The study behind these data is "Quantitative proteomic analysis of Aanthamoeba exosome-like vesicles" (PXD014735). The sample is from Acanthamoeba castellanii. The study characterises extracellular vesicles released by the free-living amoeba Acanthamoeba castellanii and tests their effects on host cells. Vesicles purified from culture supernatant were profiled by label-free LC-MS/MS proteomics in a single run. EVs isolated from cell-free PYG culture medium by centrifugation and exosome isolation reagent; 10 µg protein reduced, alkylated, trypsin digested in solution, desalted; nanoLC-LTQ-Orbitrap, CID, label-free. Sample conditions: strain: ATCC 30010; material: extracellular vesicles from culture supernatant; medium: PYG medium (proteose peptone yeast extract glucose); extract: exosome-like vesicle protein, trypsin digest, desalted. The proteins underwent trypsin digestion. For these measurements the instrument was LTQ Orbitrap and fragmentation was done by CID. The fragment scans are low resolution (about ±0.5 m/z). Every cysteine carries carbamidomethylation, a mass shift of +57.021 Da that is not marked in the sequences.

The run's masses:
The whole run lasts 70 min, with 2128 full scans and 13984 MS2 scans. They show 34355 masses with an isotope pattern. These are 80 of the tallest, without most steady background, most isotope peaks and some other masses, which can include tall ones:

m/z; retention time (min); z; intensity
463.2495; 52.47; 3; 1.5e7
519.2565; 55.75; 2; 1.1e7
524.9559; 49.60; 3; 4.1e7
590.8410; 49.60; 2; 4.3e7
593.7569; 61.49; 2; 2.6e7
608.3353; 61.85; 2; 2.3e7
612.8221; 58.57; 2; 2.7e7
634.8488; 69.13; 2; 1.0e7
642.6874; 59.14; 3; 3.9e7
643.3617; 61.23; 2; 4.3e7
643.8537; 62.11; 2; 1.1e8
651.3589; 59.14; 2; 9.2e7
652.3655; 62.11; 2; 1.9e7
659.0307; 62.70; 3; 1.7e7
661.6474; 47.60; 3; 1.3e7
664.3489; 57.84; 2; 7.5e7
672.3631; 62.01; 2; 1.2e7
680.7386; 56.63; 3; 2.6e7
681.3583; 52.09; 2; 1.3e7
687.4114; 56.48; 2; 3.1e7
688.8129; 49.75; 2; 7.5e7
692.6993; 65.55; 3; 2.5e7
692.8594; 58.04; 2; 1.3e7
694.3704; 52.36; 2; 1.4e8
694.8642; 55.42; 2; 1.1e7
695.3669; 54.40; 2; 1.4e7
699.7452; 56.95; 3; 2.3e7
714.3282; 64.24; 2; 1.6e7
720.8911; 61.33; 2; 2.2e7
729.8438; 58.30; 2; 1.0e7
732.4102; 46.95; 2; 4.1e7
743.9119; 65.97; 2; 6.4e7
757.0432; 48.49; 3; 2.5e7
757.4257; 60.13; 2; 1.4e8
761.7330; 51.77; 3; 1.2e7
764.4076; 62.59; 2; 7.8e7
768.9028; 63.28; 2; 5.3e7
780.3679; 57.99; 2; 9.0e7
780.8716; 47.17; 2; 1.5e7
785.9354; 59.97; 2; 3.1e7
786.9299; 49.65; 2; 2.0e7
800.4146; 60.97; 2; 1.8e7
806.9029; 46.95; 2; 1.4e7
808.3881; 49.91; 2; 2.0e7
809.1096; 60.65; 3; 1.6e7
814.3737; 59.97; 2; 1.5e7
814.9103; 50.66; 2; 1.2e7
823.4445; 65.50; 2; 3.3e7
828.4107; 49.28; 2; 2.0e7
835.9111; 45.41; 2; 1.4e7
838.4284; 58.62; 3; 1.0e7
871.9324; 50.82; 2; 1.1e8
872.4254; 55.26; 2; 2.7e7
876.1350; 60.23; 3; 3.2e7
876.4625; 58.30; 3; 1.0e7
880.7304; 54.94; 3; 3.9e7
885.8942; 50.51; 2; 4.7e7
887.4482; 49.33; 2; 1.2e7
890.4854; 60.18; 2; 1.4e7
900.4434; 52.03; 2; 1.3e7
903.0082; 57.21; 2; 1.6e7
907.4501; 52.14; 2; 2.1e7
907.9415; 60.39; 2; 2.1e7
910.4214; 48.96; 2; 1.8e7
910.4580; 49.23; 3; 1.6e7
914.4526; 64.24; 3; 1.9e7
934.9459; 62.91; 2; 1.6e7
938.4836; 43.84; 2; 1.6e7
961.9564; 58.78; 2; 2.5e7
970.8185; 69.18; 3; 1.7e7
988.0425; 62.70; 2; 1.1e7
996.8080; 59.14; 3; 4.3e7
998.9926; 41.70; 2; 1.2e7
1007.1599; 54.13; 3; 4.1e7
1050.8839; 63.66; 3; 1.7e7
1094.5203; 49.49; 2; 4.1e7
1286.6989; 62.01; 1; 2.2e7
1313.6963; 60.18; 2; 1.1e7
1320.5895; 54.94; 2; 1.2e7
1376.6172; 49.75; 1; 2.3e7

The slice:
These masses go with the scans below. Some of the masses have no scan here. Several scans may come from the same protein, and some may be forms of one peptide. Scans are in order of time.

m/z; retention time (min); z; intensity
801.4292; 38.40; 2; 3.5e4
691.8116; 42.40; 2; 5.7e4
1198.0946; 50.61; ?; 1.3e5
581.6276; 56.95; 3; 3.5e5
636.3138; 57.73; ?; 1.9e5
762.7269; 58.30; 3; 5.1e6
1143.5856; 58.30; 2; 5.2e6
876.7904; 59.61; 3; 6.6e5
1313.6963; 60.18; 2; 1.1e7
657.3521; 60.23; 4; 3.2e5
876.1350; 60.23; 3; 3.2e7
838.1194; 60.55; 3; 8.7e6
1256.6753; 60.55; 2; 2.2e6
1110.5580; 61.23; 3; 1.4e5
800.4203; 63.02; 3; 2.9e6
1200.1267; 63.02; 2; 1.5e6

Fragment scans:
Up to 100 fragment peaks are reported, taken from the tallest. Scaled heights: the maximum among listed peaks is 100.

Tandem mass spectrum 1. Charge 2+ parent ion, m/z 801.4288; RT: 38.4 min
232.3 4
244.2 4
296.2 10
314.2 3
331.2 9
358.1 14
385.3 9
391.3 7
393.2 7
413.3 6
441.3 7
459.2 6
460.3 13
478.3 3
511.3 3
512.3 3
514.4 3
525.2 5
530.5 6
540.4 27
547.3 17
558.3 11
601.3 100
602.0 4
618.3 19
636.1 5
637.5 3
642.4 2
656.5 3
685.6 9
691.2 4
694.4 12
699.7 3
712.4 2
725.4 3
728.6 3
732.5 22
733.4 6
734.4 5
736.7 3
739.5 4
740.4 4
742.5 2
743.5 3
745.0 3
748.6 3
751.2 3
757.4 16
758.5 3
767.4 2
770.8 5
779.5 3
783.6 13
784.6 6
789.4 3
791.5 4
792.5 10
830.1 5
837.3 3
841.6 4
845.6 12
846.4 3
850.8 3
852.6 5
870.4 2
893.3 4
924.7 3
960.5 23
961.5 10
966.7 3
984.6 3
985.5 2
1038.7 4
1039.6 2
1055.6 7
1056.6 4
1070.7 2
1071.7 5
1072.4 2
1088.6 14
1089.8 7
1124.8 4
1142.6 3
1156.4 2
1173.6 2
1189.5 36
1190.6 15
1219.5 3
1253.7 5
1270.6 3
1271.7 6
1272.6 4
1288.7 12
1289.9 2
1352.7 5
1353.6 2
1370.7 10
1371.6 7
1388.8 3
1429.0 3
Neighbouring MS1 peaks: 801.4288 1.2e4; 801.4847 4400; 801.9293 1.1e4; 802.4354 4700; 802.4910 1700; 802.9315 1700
Proposed peptide: ITVVTQDLNASEVGR
Assignment confidence: 99%
From: Inosineuridine preferring nucleoside hydrolase family protein (ACA1_097550, L8GJS6)
Peaks accounted for:
| m/z | ion |
|---|---|
| 232.3 | y2 |
| 296.2 | b3-H2O |
| 331.2 | y3 |
| 385.3 | a4 |
| 413.3 | b4 |
| 460.3 | y4 |
| 514.4 | b5 |
| 547.3 | y5 |
| 601.3 | y6-NH3 |
| 618.3 | y6 |
| 642.4 | b6 |
| 694.4 | y13++ |
| 732.5 | y7 |
| 733.4 | y7 iso1 |
| 757.4 | b7 |
| 758.5 | b7 iso1 |
| 792.5 | precursor-H2O++ |
| 845.6 | y8 |
| 846.4 | y8 iso1 |
| 852.6 | b8-H2O |
| 870.4 | b8 |
| 960.5 | y9 |
| 961.5 | y9 iso1 |
| 984.6 | b9 |
| 985.5 | b9 iso1 |
| 1055.6 | b10 |
| 1056.6 | b10 iso1 |
| 1088.6 | y10 |
| 1142.6 | b11 |
| 1189.5 | y11 |
| 1190.6 | y11 iso1 |
| 1253.7 | b12-H2O |
| 1270.6 | y12-H2O |
| 1288.7 | y12 |
| 1289.9 | y12 iso1 |
| 1352.7 | b13-H2O |
| 1370.7 | b13 |
| 1371.6 | b13 iso1 |

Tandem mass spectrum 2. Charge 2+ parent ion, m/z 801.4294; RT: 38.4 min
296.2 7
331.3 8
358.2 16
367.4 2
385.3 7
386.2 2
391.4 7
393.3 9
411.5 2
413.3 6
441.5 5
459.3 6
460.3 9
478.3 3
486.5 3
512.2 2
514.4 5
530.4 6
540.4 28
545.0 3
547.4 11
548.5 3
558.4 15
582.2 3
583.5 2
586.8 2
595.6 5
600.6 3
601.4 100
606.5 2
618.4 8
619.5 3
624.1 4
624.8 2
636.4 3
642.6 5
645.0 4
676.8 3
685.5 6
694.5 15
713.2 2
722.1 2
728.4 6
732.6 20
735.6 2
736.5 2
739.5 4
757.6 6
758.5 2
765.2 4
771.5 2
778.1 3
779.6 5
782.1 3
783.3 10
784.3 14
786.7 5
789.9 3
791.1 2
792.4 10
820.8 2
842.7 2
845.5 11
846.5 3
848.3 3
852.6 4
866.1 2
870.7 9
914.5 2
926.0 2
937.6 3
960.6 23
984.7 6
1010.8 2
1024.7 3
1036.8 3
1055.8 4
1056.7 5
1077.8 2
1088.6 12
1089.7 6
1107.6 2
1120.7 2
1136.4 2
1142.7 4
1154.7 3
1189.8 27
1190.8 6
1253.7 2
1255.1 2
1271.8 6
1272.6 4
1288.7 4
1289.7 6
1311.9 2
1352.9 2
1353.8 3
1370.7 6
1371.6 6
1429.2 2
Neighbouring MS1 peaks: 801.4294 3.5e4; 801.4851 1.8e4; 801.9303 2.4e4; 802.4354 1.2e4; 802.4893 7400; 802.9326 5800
Same precursor as scan 1 and at about the same time. Shared peaks include scan 1's y6, y7, y8, y9, y10, y11, y12 and y13++.
Proposed peptide: ITVVTQDLNASEVGR
Assignment confidence: 99%
From: Inosineuridine preferring nucleoside hydrolase family protein (ACA1_097550, L8GJS6)
Peaks accounted for:
| m/z | ion |
|---|---|
| 331.3 | y3 |
| 413.3 | b4 |
| 460.3 | y4 |
| 486.5 | a5 |
| 514.4 | b5 |
| 530.4 | y5-NH3 |
| 547.4 | y5 |
| 548.5 | y5 iso1 |
| 601.4 | y6-NH3 |
| 618.4 | y6 |
| 619.5 | y6 iso1 |
| 642.6 | b6 |
| 694.5 | y13++ |
| 732.6 | y7 |
| 739.5 | b7-H2O |
| 757.6 | b7 |
| 758.5 | b7 iso1 |
| 792.4 | precursor-H2O++ |
| 845.5 | y8 |
| 846.5 | y8 iso1 |
| 852.6 | b8-H2O |
| 870.7 | b8 |
| 960.6 | y9 |
| 984.7 | b9 |
| 1055.8 | b10 |
| 1088.6 | y10 |
| 1089.7 | y10 iso1 |
| 1142.7 | b11 |
| 1189.8 | y11 |
| 1190.8 | y11 iso1 |
| 1253.7 | b12-H2O |
| 1288.7 | y12 |
| 1352.9 | b13-H2O |
| 1353.8 | b13-NH3 |

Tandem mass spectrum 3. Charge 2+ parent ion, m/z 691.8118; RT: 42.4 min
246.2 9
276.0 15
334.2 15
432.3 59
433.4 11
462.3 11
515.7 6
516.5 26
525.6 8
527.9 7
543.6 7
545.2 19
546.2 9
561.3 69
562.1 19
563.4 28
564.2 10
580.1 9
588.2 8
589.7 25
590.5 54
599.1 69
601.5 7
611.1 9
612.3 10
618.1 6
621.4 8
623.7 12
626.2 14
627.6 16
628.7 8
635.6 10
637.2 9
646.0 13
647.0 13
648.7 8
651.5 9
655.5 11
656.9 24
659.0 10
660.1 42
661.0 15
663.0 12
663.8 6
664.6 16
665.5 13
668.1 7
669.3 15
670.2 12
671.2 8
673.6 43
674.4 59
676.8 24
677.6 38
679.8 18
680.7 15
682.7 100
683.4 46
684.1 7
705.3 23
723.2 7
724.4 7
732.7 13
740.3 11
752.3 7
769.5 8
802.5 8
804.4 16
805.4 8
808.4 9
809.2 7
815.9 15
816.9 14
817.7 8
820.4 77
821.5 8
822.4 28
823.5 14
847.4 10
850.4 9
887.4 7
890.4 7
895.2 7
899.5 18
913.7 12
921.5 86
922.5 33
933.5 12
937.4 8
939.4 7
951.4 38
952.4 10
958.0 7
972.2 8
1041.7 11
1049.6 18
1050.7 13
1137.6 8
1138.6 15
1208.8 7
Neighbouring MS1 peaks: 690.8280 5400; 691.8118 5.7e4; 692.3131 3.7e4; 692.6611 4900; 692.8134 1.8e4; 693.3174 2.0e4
Proposed peptide: ADFQTCVEWAR
Assignment confidence: 99%
From: E1 ubiquitin-activating enzyme (ACA1_261410, L8GHQ6)
Peaks accounted for:
| m/z | ion |
|---|---|
| 246.2 | y2 |
| 334.2 | b3 |
| 432.3 | y3 |
| 433.4 | y3 iso1 |
| 462.3 | b4 |
| 545.2 | b5-H2O |
| 546.2 | b5-H2O iso1 |
| 561.3 | y4 |
| 562.1 | y4 iso1 |
| 599.1 | y9++ |
| 682.7 | precursor-H2O++ |
| 705.3 | b6-H2O |
| 802.5 | y6-H2O |
| 804.4 | b7-H2O |
| 820.4 | y6 |
| 821.5 | y6 iso1 |
| 822.4 | b7 |
| 823.5 | b7 iso1 |
| 921.5 | y7 |
| 922.5 | y7 iso1 |
| 933.5 | b8-H2O |
| 951.4 | b8 |
| 952.4 | b8 iso1 |
| 1049.6 | y8 |
| 1050.7 | y8 iso1 |
| 1137.6 | b9 |

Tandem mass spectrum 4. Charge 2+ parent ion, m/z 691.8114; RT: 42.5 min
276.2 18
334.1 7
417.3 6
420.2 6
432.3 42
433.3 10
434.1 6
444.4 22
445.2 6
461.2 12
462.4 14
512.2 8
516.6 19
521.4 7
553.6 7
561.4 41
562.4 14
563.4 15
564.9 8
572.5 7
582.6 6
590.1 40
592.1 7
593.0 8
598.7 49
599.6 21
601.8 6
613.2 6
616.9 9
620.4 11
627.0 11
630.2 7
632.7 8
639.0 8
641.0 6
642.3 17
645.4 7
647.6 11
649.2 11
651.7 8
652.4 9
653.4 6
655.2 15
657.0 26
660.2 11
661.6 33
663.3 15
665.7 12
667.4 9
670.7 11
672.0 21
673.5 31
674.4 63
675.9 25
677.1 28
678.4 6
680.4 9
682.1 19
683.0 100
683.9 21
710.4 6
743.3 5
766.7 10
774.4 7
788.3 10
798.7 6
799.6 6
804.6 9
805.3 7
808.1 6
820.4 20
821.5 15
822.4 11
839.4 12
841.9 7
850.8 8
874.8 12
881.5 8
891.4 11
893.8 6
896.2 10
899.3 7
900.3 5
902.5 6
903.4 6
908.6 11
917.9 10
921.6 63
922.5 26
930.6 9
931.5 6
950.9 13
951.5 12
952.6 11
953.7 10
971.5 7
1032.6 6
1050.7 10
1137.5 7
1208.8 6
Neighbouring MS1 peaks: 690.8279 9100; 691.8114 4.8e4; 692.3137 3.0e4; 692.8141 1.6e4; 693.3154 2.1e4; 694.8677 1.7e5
The same precursor as scan 3 and at about the same time. The peaks in common include that scan's b4, b8, b9, y3, y4, y6, y7 and y9++.
Proposed peptide: ADFQTCVEWAR
Assignment confidence: 99%
From: E1 ubiquitin-activating enzyme (ACA1_261410, L8GHQ6)
Peaks accounted for:
| m/z | ion |
|---|---|
| 334.1 | b3 |
| 432.3 | y3 |
| 433.3 | y3 iso1 |
| 444.4 | b4-H2O |
| 462.4 | b4 |
| 561.4 | y4 |
| 562.4 | y4 iso1 |
| 563.4 | b5 |
| 590.1 | y9-H2O++ |
| 598.7 | y9++ |
| 683.0 | precursor-H2O++ |
| 820.4 | y6 |
| 903.4 | y7-H2O |
| 921.6 | y7 |
| 922.5 | y7 iso1 |
| 951.5 | b8 |
| 1032.6 | y8-NH3 |
| 1137.5 | b9 |

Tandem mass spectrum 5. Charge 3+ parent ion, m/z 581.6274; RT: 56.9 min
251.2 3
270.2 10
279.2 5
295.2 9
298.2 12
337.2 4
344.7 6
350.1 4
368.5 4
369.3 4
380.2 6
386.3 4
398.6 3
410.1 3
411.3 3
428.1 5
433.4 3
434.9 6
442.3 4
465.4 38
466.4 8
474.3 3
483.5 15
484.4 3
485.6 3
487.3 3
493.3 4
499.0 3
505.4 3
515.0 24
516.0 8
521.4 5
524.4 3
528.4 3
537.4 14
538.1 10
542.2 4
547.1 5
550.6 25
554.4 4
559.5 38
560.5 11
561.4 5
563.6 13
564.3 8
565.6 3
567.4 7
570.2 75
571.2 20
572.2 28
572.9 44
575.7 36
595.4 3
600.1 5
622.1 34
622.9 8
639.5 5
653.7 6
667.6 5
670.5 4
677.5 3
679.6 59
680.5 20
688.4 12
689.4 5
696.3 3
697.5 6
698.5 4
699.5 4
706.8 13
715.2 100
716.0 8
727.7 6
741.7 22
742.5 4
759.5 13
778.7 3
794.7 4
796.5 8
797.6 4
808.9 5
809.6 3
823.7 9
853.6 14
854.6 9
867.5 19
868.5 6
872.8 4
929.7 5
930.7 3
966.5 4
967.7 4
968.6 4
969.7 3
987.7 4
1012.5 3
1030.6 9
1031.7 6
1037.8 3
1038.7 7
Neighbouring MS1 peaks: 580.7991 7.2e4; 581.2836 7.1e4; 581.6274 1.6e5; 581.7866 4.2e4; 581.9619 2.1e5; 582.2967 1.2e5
Proposed peptide: QWADTLVGLAHCFPK
Assignment confidence: 99%
From: Inosineuridine preferring nucleoside hydrolase family protein (ACA1_097550, L8GJS6)
Peaks accounted for:
| m/z | ion |
|---|---|
| 298.2 | b2-NH3 |
| 386.3 | b3 |
| 465.4 | y8++ |
| 515.0 | y9++ |
| 575.7 | precursor-H2O+++ |
| 622.1 | y11++ |
| 679.6 | y12++ |
| 688.4 | y5 |
| 689.4 | y5 iso1 |
| 715.2 | y13++ |
| 759.5 | y6 |
| 853.6 | b8-H2O |
| 854.6 | b8-H2O iso1 |

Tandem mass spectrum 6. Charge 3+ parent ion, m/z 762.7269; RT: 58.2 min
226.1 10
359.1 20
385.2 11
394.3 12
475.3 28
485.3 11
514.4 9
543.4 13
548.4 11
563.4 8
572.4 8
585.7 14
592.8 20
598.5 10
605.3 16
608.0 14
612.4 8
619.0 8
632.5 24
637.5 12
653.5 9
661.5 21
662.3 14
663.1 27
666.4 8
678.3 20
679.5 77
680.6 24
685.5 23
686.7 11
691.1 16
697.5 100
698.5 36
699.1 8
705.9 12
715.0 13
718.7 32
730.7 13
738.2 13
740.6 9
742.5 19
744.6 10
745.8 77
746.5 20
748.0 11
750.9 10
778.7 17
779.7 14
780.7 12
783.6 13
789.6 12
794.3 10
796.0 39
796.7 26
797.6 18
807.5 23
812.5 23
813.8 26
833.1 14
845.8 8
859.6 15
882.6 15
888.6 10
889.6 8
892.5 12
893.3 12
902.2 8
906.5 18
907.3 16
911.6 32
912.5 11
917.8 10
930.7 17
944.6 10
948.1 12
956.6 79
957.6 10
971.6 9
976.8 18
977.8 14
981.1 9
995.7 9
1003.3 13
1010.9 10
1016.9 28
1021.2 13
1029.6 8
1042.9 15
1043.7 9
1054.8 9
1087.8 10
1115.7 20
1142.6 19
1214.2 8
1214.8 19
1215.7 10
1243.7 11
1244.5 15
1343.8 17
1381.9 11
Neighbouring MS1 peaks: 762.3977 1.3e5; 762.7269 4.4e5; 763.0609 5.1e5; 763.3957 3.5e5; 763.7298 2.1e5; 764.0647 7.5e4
Proposed peptide: NSSPVLVVPTESGLVQGFVQND
Assignment confidence: 90%
From: Carboxylic ester hydrolase (ACA1_183640, L8H9L6)
Peaks accounted for:
| m/z | ion |
|---|---|
| 475.3 | y4 |
| 485.3 | b5 |
| 598.5 | b6 |
| 679.5 | y6 |
| 680.6 | y6 iso1 |
| 691.1 | b14++ |
| 697.5 | b7 |
| 698.5 | b7 iso1 |
| 740.6 | b15++ |
| 778.7 | b8-H2O |
| 796.7 | b8 |
| 807.5 | y7 |
| 833.1 | b17++ |
| 906.5 | y8 |

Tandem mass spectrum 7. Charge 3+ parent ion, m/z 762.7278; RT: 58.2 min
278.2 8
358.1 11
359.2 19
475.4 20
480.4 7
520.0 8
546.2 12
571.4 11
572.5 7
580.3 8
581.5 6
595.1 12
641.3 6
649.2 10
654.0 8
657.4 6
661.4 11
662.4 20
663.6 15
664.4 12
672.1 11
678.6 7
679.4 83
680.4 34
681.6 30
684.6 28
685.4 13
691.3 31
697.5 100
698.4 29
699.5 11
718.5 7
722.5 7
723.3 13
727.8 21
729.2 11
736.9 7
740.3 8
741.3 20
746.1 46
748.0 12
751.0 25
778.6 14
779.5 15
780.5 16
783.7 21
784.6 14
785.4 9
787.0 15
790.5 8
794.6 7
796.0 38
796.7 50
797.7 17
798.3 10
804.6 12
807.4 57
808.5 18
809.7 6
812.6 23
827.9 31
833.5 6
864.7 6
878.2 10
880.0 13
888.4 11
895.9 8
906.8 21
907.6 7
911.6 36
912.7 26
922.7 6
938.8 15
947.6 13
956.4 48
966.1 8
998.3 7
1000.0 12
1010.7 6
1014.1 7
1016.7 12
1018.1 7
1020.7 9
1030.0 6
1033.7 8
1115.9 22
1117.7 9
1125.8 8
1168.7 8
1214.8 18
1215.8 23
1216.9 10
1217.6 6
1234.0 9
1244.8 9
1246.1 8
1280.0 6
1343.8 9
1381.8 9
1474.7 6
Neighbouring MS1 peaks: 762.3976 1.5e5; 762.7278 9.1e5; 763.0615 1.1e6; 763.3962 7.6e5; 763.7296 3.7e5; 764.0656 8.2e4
The same precursor as scan 6 and at about the same time. Recurring here: that scan's b7, b8, b14++, y4, y6 and y7.
Proposed peptide: NSSPVLVVPTESGLVQGFVQND
Assignment confidence: 90%
From: Carboxylic ester hydrolase (ACA1_183640, L8H9L6)
Peaks accounted for:
| m/z | ion |
|---|---|
| 358.1 | y3-H2O or a4 |
| 359.2 | y3-NH3 |
| 475.4 | y4 |
| 580.3 | b6-H2O |
| 661.4 | y6-H2O |
| 662.4 | y6-NH3 |
| 679.4 | y6 |
| 680.4 | y6 iso1 |
| 691.3 | b14++ |
| 697.5 | b7 |
| 698.4 | b7 iso1 |
| 736.9 | y14-H2O++ |
| 778.6 | b8-H2O |
| 779.5 | b8-NH3 |
| 790.5 | y7-NH3 |
| 796.7 | b8 |
| 797.7 | b8 iso1 |
| 804.6 | b16++ |
| 807.4 | y7 |
| 808.5 | y7 iso1 |
| 888.4 | y8-H2O |
| 906.8 | b18++ or y8 |
| 956.4 | b19++ |

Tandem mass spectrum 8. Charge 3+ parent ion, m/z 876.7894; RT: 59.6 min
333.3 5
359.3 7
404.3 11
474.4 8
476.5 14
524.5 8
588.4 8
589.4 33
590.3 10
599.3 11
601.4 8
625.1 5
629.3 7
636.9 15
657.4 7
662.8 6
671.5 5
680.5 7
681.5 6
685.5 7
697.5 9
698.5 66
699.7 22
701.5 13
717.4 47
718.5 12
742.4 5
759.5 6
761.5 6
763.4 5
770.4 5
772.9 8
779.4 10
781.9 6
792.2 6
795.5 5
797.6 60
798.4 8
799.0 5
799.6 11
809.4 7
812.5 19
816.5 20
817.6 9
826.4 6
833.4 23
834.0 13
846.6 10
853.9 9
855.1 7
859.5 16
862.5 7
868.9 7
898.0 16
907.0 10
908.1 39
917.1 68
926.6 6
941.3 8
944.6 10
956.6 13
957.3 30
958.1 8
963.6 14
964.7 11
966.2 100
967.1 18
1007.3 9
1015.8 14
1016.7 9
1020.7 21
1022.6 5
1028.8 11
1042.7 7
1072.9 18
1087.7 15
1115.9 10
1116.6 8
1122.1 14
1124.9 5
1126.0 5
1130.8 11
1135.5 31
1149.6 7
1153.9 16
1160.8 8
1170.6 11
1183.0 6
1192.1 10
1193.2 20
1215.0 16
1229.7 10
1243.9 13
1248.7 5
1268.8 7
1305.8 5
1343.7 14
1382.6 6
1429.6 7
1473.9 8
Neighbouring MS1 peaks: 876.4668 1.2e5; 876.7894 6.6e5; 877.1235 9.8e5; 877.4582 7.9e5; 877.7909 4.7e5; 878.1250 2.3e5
Proposed peptide: NSSPVLVVPTESGLVQ(deam)GFVQN(deam)DLAR
Assignment confidence: 35%
Also possible: N(deam)SSPVLVVPTESGLVQGFVQN(deam)DLAR - 35%; NSSPVLVVPTESGLVQ(deam)GFVQ(deam)NDLAR - 10%; N(deam)SSPVLVVPTESGLVQGFVQ(deam)NDLAR - 10%
From: Carboxylic ester hydrolase (ACA1_183640, L8H9L6)
Peaks accounted for (best match):
| m/z | ion |
|---|---|
| 474.4 | y4 |
| 589.4 | y5 |
| 590.3 | y5 iso1 |
| 625.1 | y11++ |
| 680.5 | b7-NH3 |
| 697.5 | b7 |
| 717.4 | y6 |
| 718.5 | y6 iso1 |
| 816.5 | y7 |
| 817.6 | y7 iso1 |
| 833.4 | b17++ |
| 907.0 | b18++ |
| 908.1 | y17-H2O++ |
| 917.1 | y17++ |
| 956.6 | b19++ |
| 963.6 | y8 |
| 1007.3 | y19-H2O++ |
| 1020.7 | y9 or b20++ |
| 1072.9 | y20++ |
| 1122.1 | y21++ |
| 1135.5 | b22++ |
| 1149.6 | y10 |
| 1192.1 | b23++ |
| 1248.7 | y11 |

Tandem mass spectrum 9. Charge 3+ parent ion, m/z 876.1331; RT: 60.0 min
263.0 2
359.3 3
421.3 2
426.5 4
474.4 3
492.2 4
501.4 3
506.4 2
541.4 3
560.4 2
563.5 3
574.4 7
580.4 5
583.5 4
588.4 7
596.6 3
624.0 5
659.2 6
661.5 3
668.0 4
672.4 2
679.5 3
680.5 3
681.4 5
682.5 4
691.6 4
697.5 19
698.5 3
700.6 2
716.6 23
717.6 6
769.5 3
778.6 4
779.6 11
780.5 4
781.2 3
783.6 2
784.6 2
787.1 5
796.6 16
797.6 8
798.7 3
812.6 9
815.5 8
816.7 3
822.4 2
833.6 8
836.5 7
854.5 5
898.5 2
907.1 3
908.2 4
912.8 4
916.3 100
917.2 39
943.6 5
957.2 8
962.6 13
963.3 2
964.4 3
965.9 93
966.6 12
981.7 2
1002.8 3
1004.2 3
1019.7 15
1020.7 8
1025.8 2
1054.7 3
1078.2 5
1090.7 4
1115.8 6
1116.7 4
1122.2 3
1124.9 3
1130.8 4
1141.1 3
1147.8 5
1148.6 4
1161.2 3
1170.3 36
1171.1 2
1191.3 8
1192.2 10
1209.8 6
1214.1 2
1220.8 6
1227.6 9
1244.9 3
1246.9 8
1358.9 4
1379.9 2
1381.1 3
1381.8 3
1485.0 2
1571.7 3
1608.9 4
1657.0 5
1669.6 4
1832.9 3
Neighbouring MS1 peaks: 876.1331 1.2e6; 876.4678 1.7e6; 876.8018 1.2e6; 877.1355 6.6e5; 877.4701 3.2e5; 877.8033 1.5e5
Against scan 7, the neutral mass is about 340.22 Da heavier. Shared peaks include scan 7's b7 and b8. Shifted by that mass: scan 7's y6 to 1019.7 (y9 here), y7 to 1147.8 (y10 here).
Proposed peptide: NSSPVLVVPTESGLVQGFVQNDLAR
Assignment confidence: 99%
From: Carboxylic ester hydrolase (ACA1_183640, L8H9L6)
Peaks accounted for:
| m/z | ion |
|---|---|
| 474.4 | y4 |
| 574.4 | y10++ |
| 588.4 | y5 |
| 679.5 | b7-H2O |
| 697.5 | b7 |
| 716.6 | y6 |
| 717.6 | y6 iso1 |
| 778.6 | b8-H2O |
| 779.6 | b8-NH3 |
| 780.5 | b8-NH3 iso1 |
| 796.6 | b8 |
| 797.6 | b8 iso1 |
| 916.3 | y17++ |
| 962.6 | y8 |
| 965.9 | y18++ |
| 1019.7 | y9 |
| 1020.7 | y9 iso1 |
| 1147.8 | y10 |
| 1148.6 | y10 iso1 |
| 1191.3 | b23++ |
| 1246.9 | y11 |

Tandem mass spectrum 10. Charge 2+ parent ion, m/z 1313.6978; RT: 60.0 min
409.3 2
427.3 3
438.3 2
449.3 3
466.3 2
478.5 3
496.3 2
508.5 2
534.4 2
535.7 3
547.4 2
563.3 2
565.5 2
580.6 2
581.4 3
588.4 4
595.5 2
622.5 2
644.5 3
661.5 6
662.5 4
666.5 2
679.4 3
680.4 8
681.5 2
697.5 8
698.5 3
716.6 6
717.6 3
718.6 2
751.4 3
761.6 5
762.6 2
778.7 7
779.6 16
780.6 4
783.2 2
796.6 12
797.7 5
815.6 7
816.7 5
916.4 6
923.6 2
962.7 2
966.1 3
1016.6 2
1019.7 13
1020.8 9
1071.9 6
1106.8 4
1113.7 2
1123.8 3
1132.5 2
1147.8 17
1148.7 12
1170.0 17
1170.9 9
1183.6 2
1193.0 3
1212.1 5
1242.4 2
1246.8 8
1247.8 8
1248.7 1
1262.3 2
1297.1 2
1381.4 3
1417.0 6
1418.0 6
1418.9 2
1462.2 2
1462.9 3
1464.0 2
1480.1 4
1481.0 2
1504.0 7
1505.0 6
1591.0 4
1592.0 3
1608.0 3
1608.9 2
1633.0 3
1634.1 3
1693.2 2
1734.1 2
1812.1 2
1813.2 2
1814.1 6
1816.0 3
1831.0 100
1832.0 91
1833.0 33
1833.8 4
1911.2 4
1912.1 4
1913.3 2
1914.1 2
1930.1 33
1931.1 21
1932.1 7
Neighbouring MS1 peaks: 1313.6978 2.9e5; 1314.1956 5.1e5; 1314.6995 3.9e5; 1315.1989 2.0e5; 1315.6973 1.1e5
Same neutral mass as scan 9, at another charge and at about the same time. Recurring here: that scan's b7, b8, y5, y6, y8, y9, y10 and y11.
Proposed peptide: NSSPVLVVPTESGLVQGFVQNDLAR
Assignment confidence: 99%
From: Carboxylic ester hydrolase (ACA1_183640, L8H9L6)
Peaks accounted for:
| m/z | ion |
|---|---|
| 580.6 | b6-H2O |
| 581.4 | b6-NH3 |
| 588.4 | y5 |
| 679.4 | b7-H2O |
| 697.5 | b7 |
| 716.6 | y6 |
| 717.6 | y6 iso1 |
| 778.7 | b8-H2O |
| 779.6 | b8-NH3 |
| 780.6 | b8-NH3 iso1 |
| 796.6 | b8 |
| 797.7 | b8 iso1 |
| 815.6 | y7 |
| 962.7 | y8 |
| 1019.7 | y9 |
| 1020.8 | y9 iso1 |
| 1071.9 | y20++ |
| 1106.8 | b11-NH3 |
| 1123.8 | b11 |
| 1147.8 | y10 |
| 1148.7 | y10 iso1 |
| 1170.0 | y22++ |
| 1246.8 | y11 |
| 1417.0 | y13 |
| 1418.0 | y13 iso1 |
| 1462.9 | b15-NH3 |
| 1464.0 | b15-NH3 iso1 |
| 1504.0 | y14 |
| 1505.0 | y14 iso1 |
| 1591.0 | b16-NH3 |
| 1592.0 | b16-NH3 iso1 |
| 1608.0 | b16 |
| 1608.9 | b16 iso1 |
| 1633.0 | y15 |
| 1634.1 | y15 iso1 |
| 1734.1 | y16 |
| 1812.1 | b18 |
| 1814.1 | y17-NH3 |
| 1831.0 | y17 |
| 1832.0 | y17 iso1 |
| 1911.2 | b19 |
| 1930.1 | y18 |
| 1931.1 | y18 iso1 |

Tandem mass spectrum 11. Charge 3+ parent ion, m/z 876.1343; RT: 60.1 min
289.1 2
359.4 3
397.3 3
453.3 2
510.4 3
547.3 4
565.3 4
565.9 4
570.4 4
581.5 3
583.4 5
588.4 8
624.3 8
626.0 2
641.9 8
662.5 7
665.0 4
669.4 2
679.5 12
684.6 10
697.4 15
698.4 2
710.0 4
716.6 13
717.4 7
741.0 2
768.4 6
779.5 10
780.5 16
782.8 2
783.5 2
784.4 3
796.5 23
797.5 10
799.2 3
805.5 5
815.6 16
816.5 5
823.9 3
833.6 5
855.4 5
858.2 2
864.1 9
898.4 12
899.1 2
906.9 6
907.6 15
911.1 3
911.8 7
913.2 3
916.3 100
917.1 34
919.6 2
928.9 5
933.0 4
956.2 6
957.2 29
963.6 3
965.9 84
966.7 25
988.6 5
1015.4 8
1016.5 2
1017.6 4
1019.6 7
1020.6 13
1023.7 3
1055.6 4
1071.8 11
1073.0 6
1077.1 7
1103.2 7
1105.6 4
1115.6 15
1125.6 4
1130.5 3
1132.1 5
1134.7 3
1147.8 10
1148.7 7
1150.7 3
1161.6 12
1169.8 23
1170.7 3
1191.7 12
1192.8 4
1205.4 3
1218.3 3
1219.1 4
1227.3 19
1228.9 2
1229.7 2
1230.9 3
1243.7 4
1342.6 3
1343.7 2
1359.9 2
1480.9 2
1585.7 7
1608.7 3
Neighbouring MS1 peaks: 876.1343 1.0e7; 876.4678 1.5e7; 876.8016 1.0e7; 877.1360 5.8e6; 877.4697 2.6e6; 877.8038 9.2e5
The same neutral mass as scan 10, at another charge and at about the same time. Recurring here: that scan's b8, y5, y6, y7, y9, y10, y20++ and y22++.
Proposed peptide: NSSPVLVVPTESGLVQGFVQNDLAR
Assignment confidence: 99%
From: Carboxylic ester hydrolase (ACA1_183640, L8H9L6)
Peaks accounted for:
| m/z | ion |
|---|---|
| 359.4 | y3 |
| 581.5 | b6-NH3 |
| 588.4 | y5 |
| 624.3 | y11++ |
| 679.5 | b7-H2O |
| 697.4 | b7 |
| 716.6 | y6 |
| 717.4 | y6 iso1 |
| 779.5 | b8-NH3 |
| 796.5 | b8 |
| 797.5 | b8 iso1 |
| 815.6 | y7 |
| 816.5 | y7 iso1 |
| 916.3 | y17++ |
| 956.2 | b19++ |
| 965.9 | y18++ |
| 1015.4 | y19++ |
| 1019.6 | y9 |
| 1071.8 | y20++ |
| 1134.7 | b22++ |
| 1147.8 | y10 |
| 1148.7 | y10 iso1 |
| 1169.8 | y22++ |
| 1359.9 | y12 |

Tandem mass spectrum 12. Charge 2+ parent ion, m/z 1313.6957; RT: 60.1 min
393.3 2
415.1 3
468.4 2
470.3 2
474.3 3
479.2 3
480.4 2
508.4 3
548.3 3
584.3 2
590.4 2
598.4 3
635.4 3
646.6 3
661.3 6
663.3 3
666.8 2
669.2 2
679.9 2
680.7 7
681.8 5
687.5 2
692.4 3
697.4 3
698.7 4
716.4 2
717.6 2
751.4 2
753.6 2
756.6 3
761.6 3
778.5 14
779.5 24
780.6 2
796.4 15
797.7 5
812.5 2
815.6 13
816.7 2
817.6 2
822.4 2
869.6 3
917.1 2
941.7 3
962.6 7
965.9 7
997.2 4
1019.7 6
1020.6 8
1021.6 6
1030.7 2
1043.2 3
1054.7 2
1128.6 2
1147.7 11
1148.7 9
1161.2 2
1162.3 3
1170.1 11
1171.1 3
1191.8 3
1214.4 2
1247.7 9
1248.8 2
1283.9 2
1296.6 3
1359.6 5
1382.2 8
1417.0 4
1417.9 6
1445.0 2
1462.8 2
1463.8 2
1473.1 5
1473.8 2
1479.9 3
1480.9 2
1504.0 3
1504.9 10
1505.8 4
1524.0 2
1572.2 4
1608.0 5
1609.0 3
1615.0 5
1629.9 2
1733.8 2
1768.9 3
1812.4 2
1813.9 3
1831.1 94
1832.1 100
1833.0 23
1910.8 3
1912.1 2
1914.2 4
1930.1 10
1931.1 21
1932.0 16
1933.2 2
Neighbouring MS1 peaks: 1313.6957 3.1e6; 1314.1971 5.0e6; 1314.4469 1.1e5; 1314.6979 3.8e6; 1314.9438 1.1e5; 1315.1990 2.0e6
Same neutral mass as scan 9, at another charge and at about the same time. The peaks in common include that scan's b7, b8, y4, y6, y8, y9 and y10.
Proposed peptide: NSSPVLVVPTESGLVQGFVQNDLAR
Assignment confidence: 99%
From: Carboxylic ester hydrolase (ACA1_183640, L8H9L6)
Peaks accounted for:
| m/z | ion |
|---|---|
| 468.4 | b5-NH3 |
| 474.3 | y4 |
| 598.4 | b6 |
| 697.4 | b7 |
| 716.4 | y6 |
| 778.5 | b8-H2O |
| 779.5 | b8-NH3 |
| 780.6 | b8-NH3 iso1 |
| 796.4 | b8 |
| 815.6 | y7 |
| 816.7 | y7 iso1 |
| 962.6 | y8 |
| 1019.7 | y9 |
| 1147.7 | y10 |
| 1148.7 | y10 iso1 |
| 1170.1 | y22++ |
| 1247.7 | y24-H2O++ |
| 1417.0 | y13 |
| 1462.8 | b15-NH3 |
| 1463.8 | b15-NH3 iso1 |
| 1479.9 | b15 |
| 1480.9 | b15 iso1 |
| 1504.0 | y14 |
| 1608.0 | b16 |
| 1609.0 | b16 iso1 |
| 1615.0 | y15-H2O |
| 1813.9 | y17-NH3 |
| 1831.1 | y17 |
| 1832.1 | y17 iso1 |
| 1912.1 | y18-H2O |
| 1930.1 | y18 |

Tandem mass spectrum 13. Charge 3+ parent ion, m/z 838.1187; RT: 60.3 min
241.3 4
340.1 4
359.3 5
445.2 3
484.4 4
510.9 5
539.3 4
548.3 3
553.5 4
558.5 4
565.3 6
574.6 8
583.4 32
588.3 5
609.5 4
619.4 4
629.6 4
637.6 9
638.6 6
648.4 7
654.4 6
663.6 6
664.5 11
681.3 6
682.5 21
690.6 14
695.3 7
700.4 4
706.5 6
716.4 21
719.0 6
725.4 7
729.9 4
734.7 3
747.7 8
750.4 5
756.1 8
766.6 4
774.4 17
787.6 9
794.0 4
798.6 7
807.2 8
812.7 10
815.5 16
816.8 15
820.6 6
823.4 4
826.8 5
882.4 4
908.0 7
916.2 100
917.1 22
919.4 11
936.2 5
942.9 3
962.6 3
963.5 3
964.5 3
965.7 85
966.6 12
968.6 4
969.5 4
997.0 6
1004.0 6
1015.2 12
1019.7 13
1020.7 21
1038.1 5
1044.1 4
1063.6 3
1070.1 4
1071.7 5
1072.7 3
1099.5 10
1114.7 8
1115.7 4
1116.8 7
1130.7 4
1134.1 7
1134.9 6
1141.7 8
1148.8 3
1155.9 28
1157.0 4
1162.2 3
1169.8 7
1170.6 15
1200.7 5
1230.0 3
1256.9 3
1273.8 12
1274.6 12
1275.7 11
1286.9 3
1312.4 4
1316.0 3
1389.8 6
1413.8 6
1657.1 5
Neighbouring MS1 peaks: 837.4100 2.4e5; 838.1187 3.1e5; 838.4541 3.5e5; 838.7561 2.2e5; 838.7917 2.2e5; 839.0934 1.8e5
Relative to scan 12, the neutral mass is about 114.04 Da lighter. Recurring here: that scan's y6, y7, y8 and y9. Moved by the same mass: that scan's b6 to 484.4 (b5 here), b7 to 583.4 (b6 here), b8 to 682.5 (b7 here).
Proposed peptide: SSPVLVVPTESGLVQGFVQNDLAR
Assignment confidence: 99%
From: Carboxylic ester hydrolase (ACA1_183640, L8H9L6)
Peaks accounted for:
| m/z | ion |
|---|---|
| 359.3 | y3 |
| 484.4 | b5 |
| 583.4 | b6 |
| 588.3 | y5 |
| 664.5 | b7-H2O |
| 682.5 | b7 |
| 716.4 | y6 |
| 815.5 | y7 |
| 816.8 | y15++ |
| 916.2 | y17++ |
| 962.6 | y8 |
| 965.7 | y18++ |
| 1015.2 | y19++ |
| 1019.7 | y9 |
| 1071.7 | y20++ |
| 1134.1 | b22++ |

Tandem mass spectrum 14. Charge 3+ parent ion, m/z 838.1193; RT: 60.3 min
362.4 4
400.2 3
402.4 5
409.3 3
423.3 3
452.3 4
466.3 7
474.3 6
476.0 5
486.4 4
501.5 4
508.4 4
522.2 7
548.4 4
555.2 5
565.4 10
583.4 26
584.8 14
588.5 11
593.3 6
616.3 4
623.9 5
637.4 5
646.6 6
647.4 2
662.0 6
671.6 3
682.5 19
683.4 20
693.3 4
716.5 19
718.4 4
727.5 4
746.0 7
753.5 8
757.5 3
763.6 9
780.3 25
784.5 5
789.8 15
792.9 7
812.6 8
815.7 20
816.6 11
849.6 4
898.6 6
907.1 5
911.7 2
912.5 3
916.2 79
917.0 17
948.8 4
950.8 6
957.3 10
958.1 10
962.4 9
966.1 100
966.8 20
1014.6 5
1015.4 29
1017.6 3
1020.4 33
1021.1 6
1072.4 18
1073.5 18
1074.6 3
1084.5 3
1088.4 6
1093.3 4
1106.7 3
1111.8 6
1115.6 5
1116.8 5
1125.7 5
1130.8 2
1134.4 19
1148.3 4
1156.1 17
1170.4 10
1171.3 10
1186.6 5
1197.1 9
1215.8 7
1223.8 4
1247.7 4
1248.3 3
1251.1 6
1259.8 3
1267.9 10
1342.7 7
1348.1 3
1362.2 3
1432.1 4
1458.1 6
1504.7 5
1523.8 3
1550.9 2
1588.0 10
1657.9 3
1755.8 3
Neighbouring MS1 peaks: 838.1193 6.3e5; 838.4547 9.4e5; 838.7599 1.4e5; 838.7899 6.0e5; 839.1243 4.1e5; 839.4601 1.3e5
The same precursor as scan 13 and at about the same time. Shared peaks include that scan's b6, b7, b22++, y5, y6, y7, y17++ and y19++.
Proposed peptide: SSPVLVVPTESGLVQGFVQNDLAR
Assignment confidence: 90%
From: Carboxylic ester hydrolase (ACA1_183640, L8H9L6)
Peaks accounted for:
| m/z | ion |
|---|---|
| 474.3 | y4 |
| 565.4 | b6-H2O |
| 583.4 | b6 |
| 588.5 | y5 |
| 623.9 | y11++ |
| 682.5 | b7 |
| 683.4 | b14++ |
| 716.5 | y6 |
| 815.7 | y7 |
| 816.6 | y7 iso1 |
| 849.6 | b17++ |
| 916.2 | y17++ |
| 1015.4 | y19++ |
| 1020.4 | b20++ |
| 1134.4 | b22++ |
| 1550.9 | b16 |

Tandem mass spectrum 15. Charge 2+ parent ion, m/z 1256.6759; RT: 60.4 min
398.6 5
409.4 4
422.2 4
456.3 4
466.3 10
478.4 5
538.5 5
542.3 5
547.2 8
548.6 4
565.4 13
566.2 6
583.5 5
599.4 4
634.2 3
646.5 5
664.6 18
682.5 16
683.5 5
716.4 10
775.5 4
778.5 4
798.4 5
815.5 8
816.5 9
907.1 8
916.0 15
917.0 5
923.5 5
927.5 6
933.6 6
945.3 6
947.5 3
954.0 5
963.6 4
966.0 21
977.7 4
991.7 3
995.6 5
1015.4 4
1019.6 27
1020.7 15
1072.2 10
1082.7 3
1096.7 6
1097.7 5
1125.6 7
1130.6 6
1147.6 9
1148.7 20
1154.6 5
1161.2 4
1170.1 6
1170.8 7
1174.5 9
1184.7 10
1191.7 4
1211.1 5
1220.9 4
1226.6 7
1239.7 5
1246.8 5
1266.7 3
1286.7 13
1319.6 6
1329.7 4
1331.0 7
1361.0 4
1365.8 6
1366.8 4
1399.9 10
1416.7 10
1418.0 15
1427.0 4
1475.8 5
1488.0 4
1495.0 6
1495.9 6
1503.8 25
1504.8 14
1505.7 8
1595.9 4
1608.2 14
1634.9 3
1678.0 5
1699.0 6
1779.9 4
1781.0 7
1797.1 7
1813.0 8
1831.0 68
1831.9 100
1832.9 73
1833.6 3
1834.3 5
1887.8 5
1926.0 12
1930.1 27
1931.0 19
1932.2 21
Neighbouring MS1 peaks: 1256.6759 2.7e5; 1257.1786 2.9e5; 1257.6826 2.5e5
Same neutral mass as scan 14, at another charge and at about the same time. The peaks in common include that scan's b6, b7, y6, y7 and y17++.
Proposed peptide: SSPVLVVPTESGLVQGFVQNDLAR
Assignment confidence: 99%
From: Carboxylic ester hydrolase (ACA1_183640, L8H9L6)
Peaks accounted for:
| m/z | ion |
|---|---|
| 466.3 | b5-H2O |
| 565.4 | b6-H2O |
| 566.2 | b6-H2O iso1 |
| 583.5 | b6 |
| 682.5 | b7 |
| 683.5 | b7 iso1 |
| 716.4 | y6 |
| 798.4 | y7-NH3 |
| 815.5 | y7 |
| 907.1 | y17-H2O++ |
| 916.0 | y17++ |
| 966.0 | y18++ |
| 991.7 | b10-H2O |
| 1019.6 | y9 |
| 1020.7 | y9 iso1 |
| 1096.7 | b11 |
| 1125.6 | a12 |
| 1130.6 | y10-NH3 |
| 1147.6 | y10 |
| 1246.8 | y11 |
| 1266.7 | b13 |
| 1365.8 | b14 |
| 1366.8 | b14 iso1 |
| 1416.7 | y13 |
| 1475.8 | b15-H2O |
| 1503.8 | y14 |
| 1504.8 | y14 iso1 |
| 1779.9 | b18-NH3 |
| 1797.1 | b18 |
| 1813.0 | y17-H2O |
| 1831.0 | y17 |
| 1930.1 | y18 |
| 1931.0 | y18 iso1 |

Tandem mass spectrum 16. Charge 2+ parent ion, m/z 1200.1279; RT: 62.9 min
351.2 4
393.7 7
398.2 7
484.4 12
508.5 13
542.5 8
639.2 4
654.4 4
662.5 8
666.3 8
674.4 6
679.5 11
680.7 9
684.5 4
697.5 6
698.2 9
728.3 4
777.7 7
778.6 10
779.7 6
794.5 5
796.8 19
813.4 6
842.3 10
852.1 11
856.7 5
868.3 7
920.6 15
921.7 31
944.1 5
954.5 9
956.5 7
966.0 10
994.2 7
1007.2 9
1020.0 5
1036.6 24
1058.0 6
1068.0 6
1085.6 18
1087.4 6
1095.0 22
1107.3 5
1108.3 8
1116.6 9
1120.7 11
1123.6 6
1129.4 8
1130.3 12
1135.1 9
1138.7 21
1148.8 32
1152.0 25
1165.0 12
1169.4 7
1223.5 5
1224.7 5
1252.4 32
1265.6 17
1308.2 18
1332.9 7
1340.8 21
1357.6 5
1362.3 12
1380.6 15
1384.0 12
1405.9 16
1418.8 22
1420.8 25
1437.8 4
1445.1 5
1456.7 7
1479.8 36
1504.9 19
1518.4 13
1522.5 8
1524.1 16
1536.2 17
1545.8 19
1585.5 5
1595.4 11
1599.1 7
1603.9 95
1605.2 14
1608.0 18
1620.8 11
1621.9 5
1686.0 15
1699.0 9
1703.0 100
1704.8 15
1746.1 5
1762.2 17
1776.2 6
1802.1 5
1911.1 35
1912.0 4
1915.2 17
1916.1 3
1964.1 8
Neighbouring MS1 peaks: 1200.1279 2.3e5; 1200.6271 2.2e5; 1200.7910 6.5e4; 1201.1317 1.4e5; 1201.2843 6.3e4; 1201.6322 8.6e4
Relative to scan 7, this peptide measures about 113.08 Da heavier. The peaks in common include scan 7's b7 and b8. Moved by the same mass: scan 7's y7 to 920.6 (y8 here).
Proposed peptide: NSSPVLVVPTESGLVQGFVQNDL
Assignment confidence: 90%
From: Carboxylic ester hydrolase (ACA1_183640, L8H9L6)
Peaks accounted for:
| m/z | ion |
|---|---|
| 679.5 | b7-H2O |
| 697.5 | b7 |
| 778.6 | b8-H2O |
| 796.8 | b8 |
| 920.6 | y8 |
| 1123.6 | b11 |
| 1380.6 | b14 |
| 1405.9 | y13 |
| 1479.8 | b15 |
| 1603.9 | y15 |
| 1608.0 | b16 |
| 1686.0 | y16-NH3 |
| 1703.0 | y16 |
| 1802.1 | y17 |
| 1911.1 | b19 |
| 1912.0 | b19 iso1 |
| 1915.2 | y18 |
| 1916.1 | y18 iso1 |

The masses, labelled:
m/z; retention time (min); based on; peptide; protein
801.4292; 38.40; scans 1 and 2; ITVVTQDLNASEVGR; Inosineuridine preferring nucleoside hydrolase family protein (L8GJS6)
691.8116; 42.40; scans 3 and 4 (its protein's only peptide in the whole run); ADFQTCVEWAR; E1 ubiquitin-activating enzyme (L8GHQ6) (rests on one peptide)
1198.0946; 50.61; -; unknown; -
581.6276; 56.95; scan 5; QWADTLVGLAHCFPK; Inosineuridine preferring nucleoside hydrolase family protein (L8GJS6)
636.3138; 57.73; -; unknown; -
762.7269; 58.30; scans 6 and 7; NSSPVLVVPTESGLVQGFVQND; Carboxylic ester hydrolase (L8H9L6)
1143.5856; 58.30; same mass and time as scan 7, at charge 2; NSSPVLVVPTESGLVQGFVQND; Carboxylic ester hydrolase (L8H9L6)
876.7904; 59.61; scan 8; NSSPVLVVPTESGLVQ(deam)GFVQN(deam)DLAR (site uncertain); Carboxylic ester hydrolase (L8H9L6)
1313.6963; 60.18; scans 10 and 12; NSSPVLVVPTESGLVQGFVQNDLAR; Carboxylic ester hydrolase (L8H9L6)
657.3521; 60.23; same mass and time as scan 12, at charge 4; NSSPVLVVPTESGLVQGFVQNDLAR; Carboxylic ester hydrolase (L8H9L6)
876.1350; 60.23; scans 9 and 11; NSSPVLVVPTESGLVQGFVQNDLAR; Carboxylic ester hydrolase (L8H9L6)
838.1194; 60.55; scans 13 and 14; SSPVLVVPTESGLVQGFVQNDLAR; Carboxylic ester hydrolase (L8H9L6)
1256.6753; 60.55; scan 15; SSPVLVVPTESGLVQGFVQNDLAR; Carboxylic ester hydrolase (L8H9L6)
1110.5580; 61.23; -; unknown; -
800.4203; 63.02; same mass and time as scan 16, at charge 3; NSSPVLVVPTESGLVQGFVQNDL; Carboxylic ester hydrolase (L8H9L6)
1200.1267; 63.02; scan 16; NSSPVLVVPTESGLVQGFVQNDL; Carboxylic ester hydrolase (L8H9L6)

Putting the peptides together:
- Scans 1, 2 and 5: 2 peptides of Inosineuridine preferring nucleoside hydrolase family protein (ACA1_097550, L8GJS6). These scans cover residues 122-136 and 313-327 of its 380 residues.
- Scans 6, 7, 8, 9, 10, 11, 12, 13, 14, 15 and 16: 4 peptides of Carboxylic ester hydrolase (ACA1_183640, L8H9L6). These scans cover residues 26-50 of its 525 residues.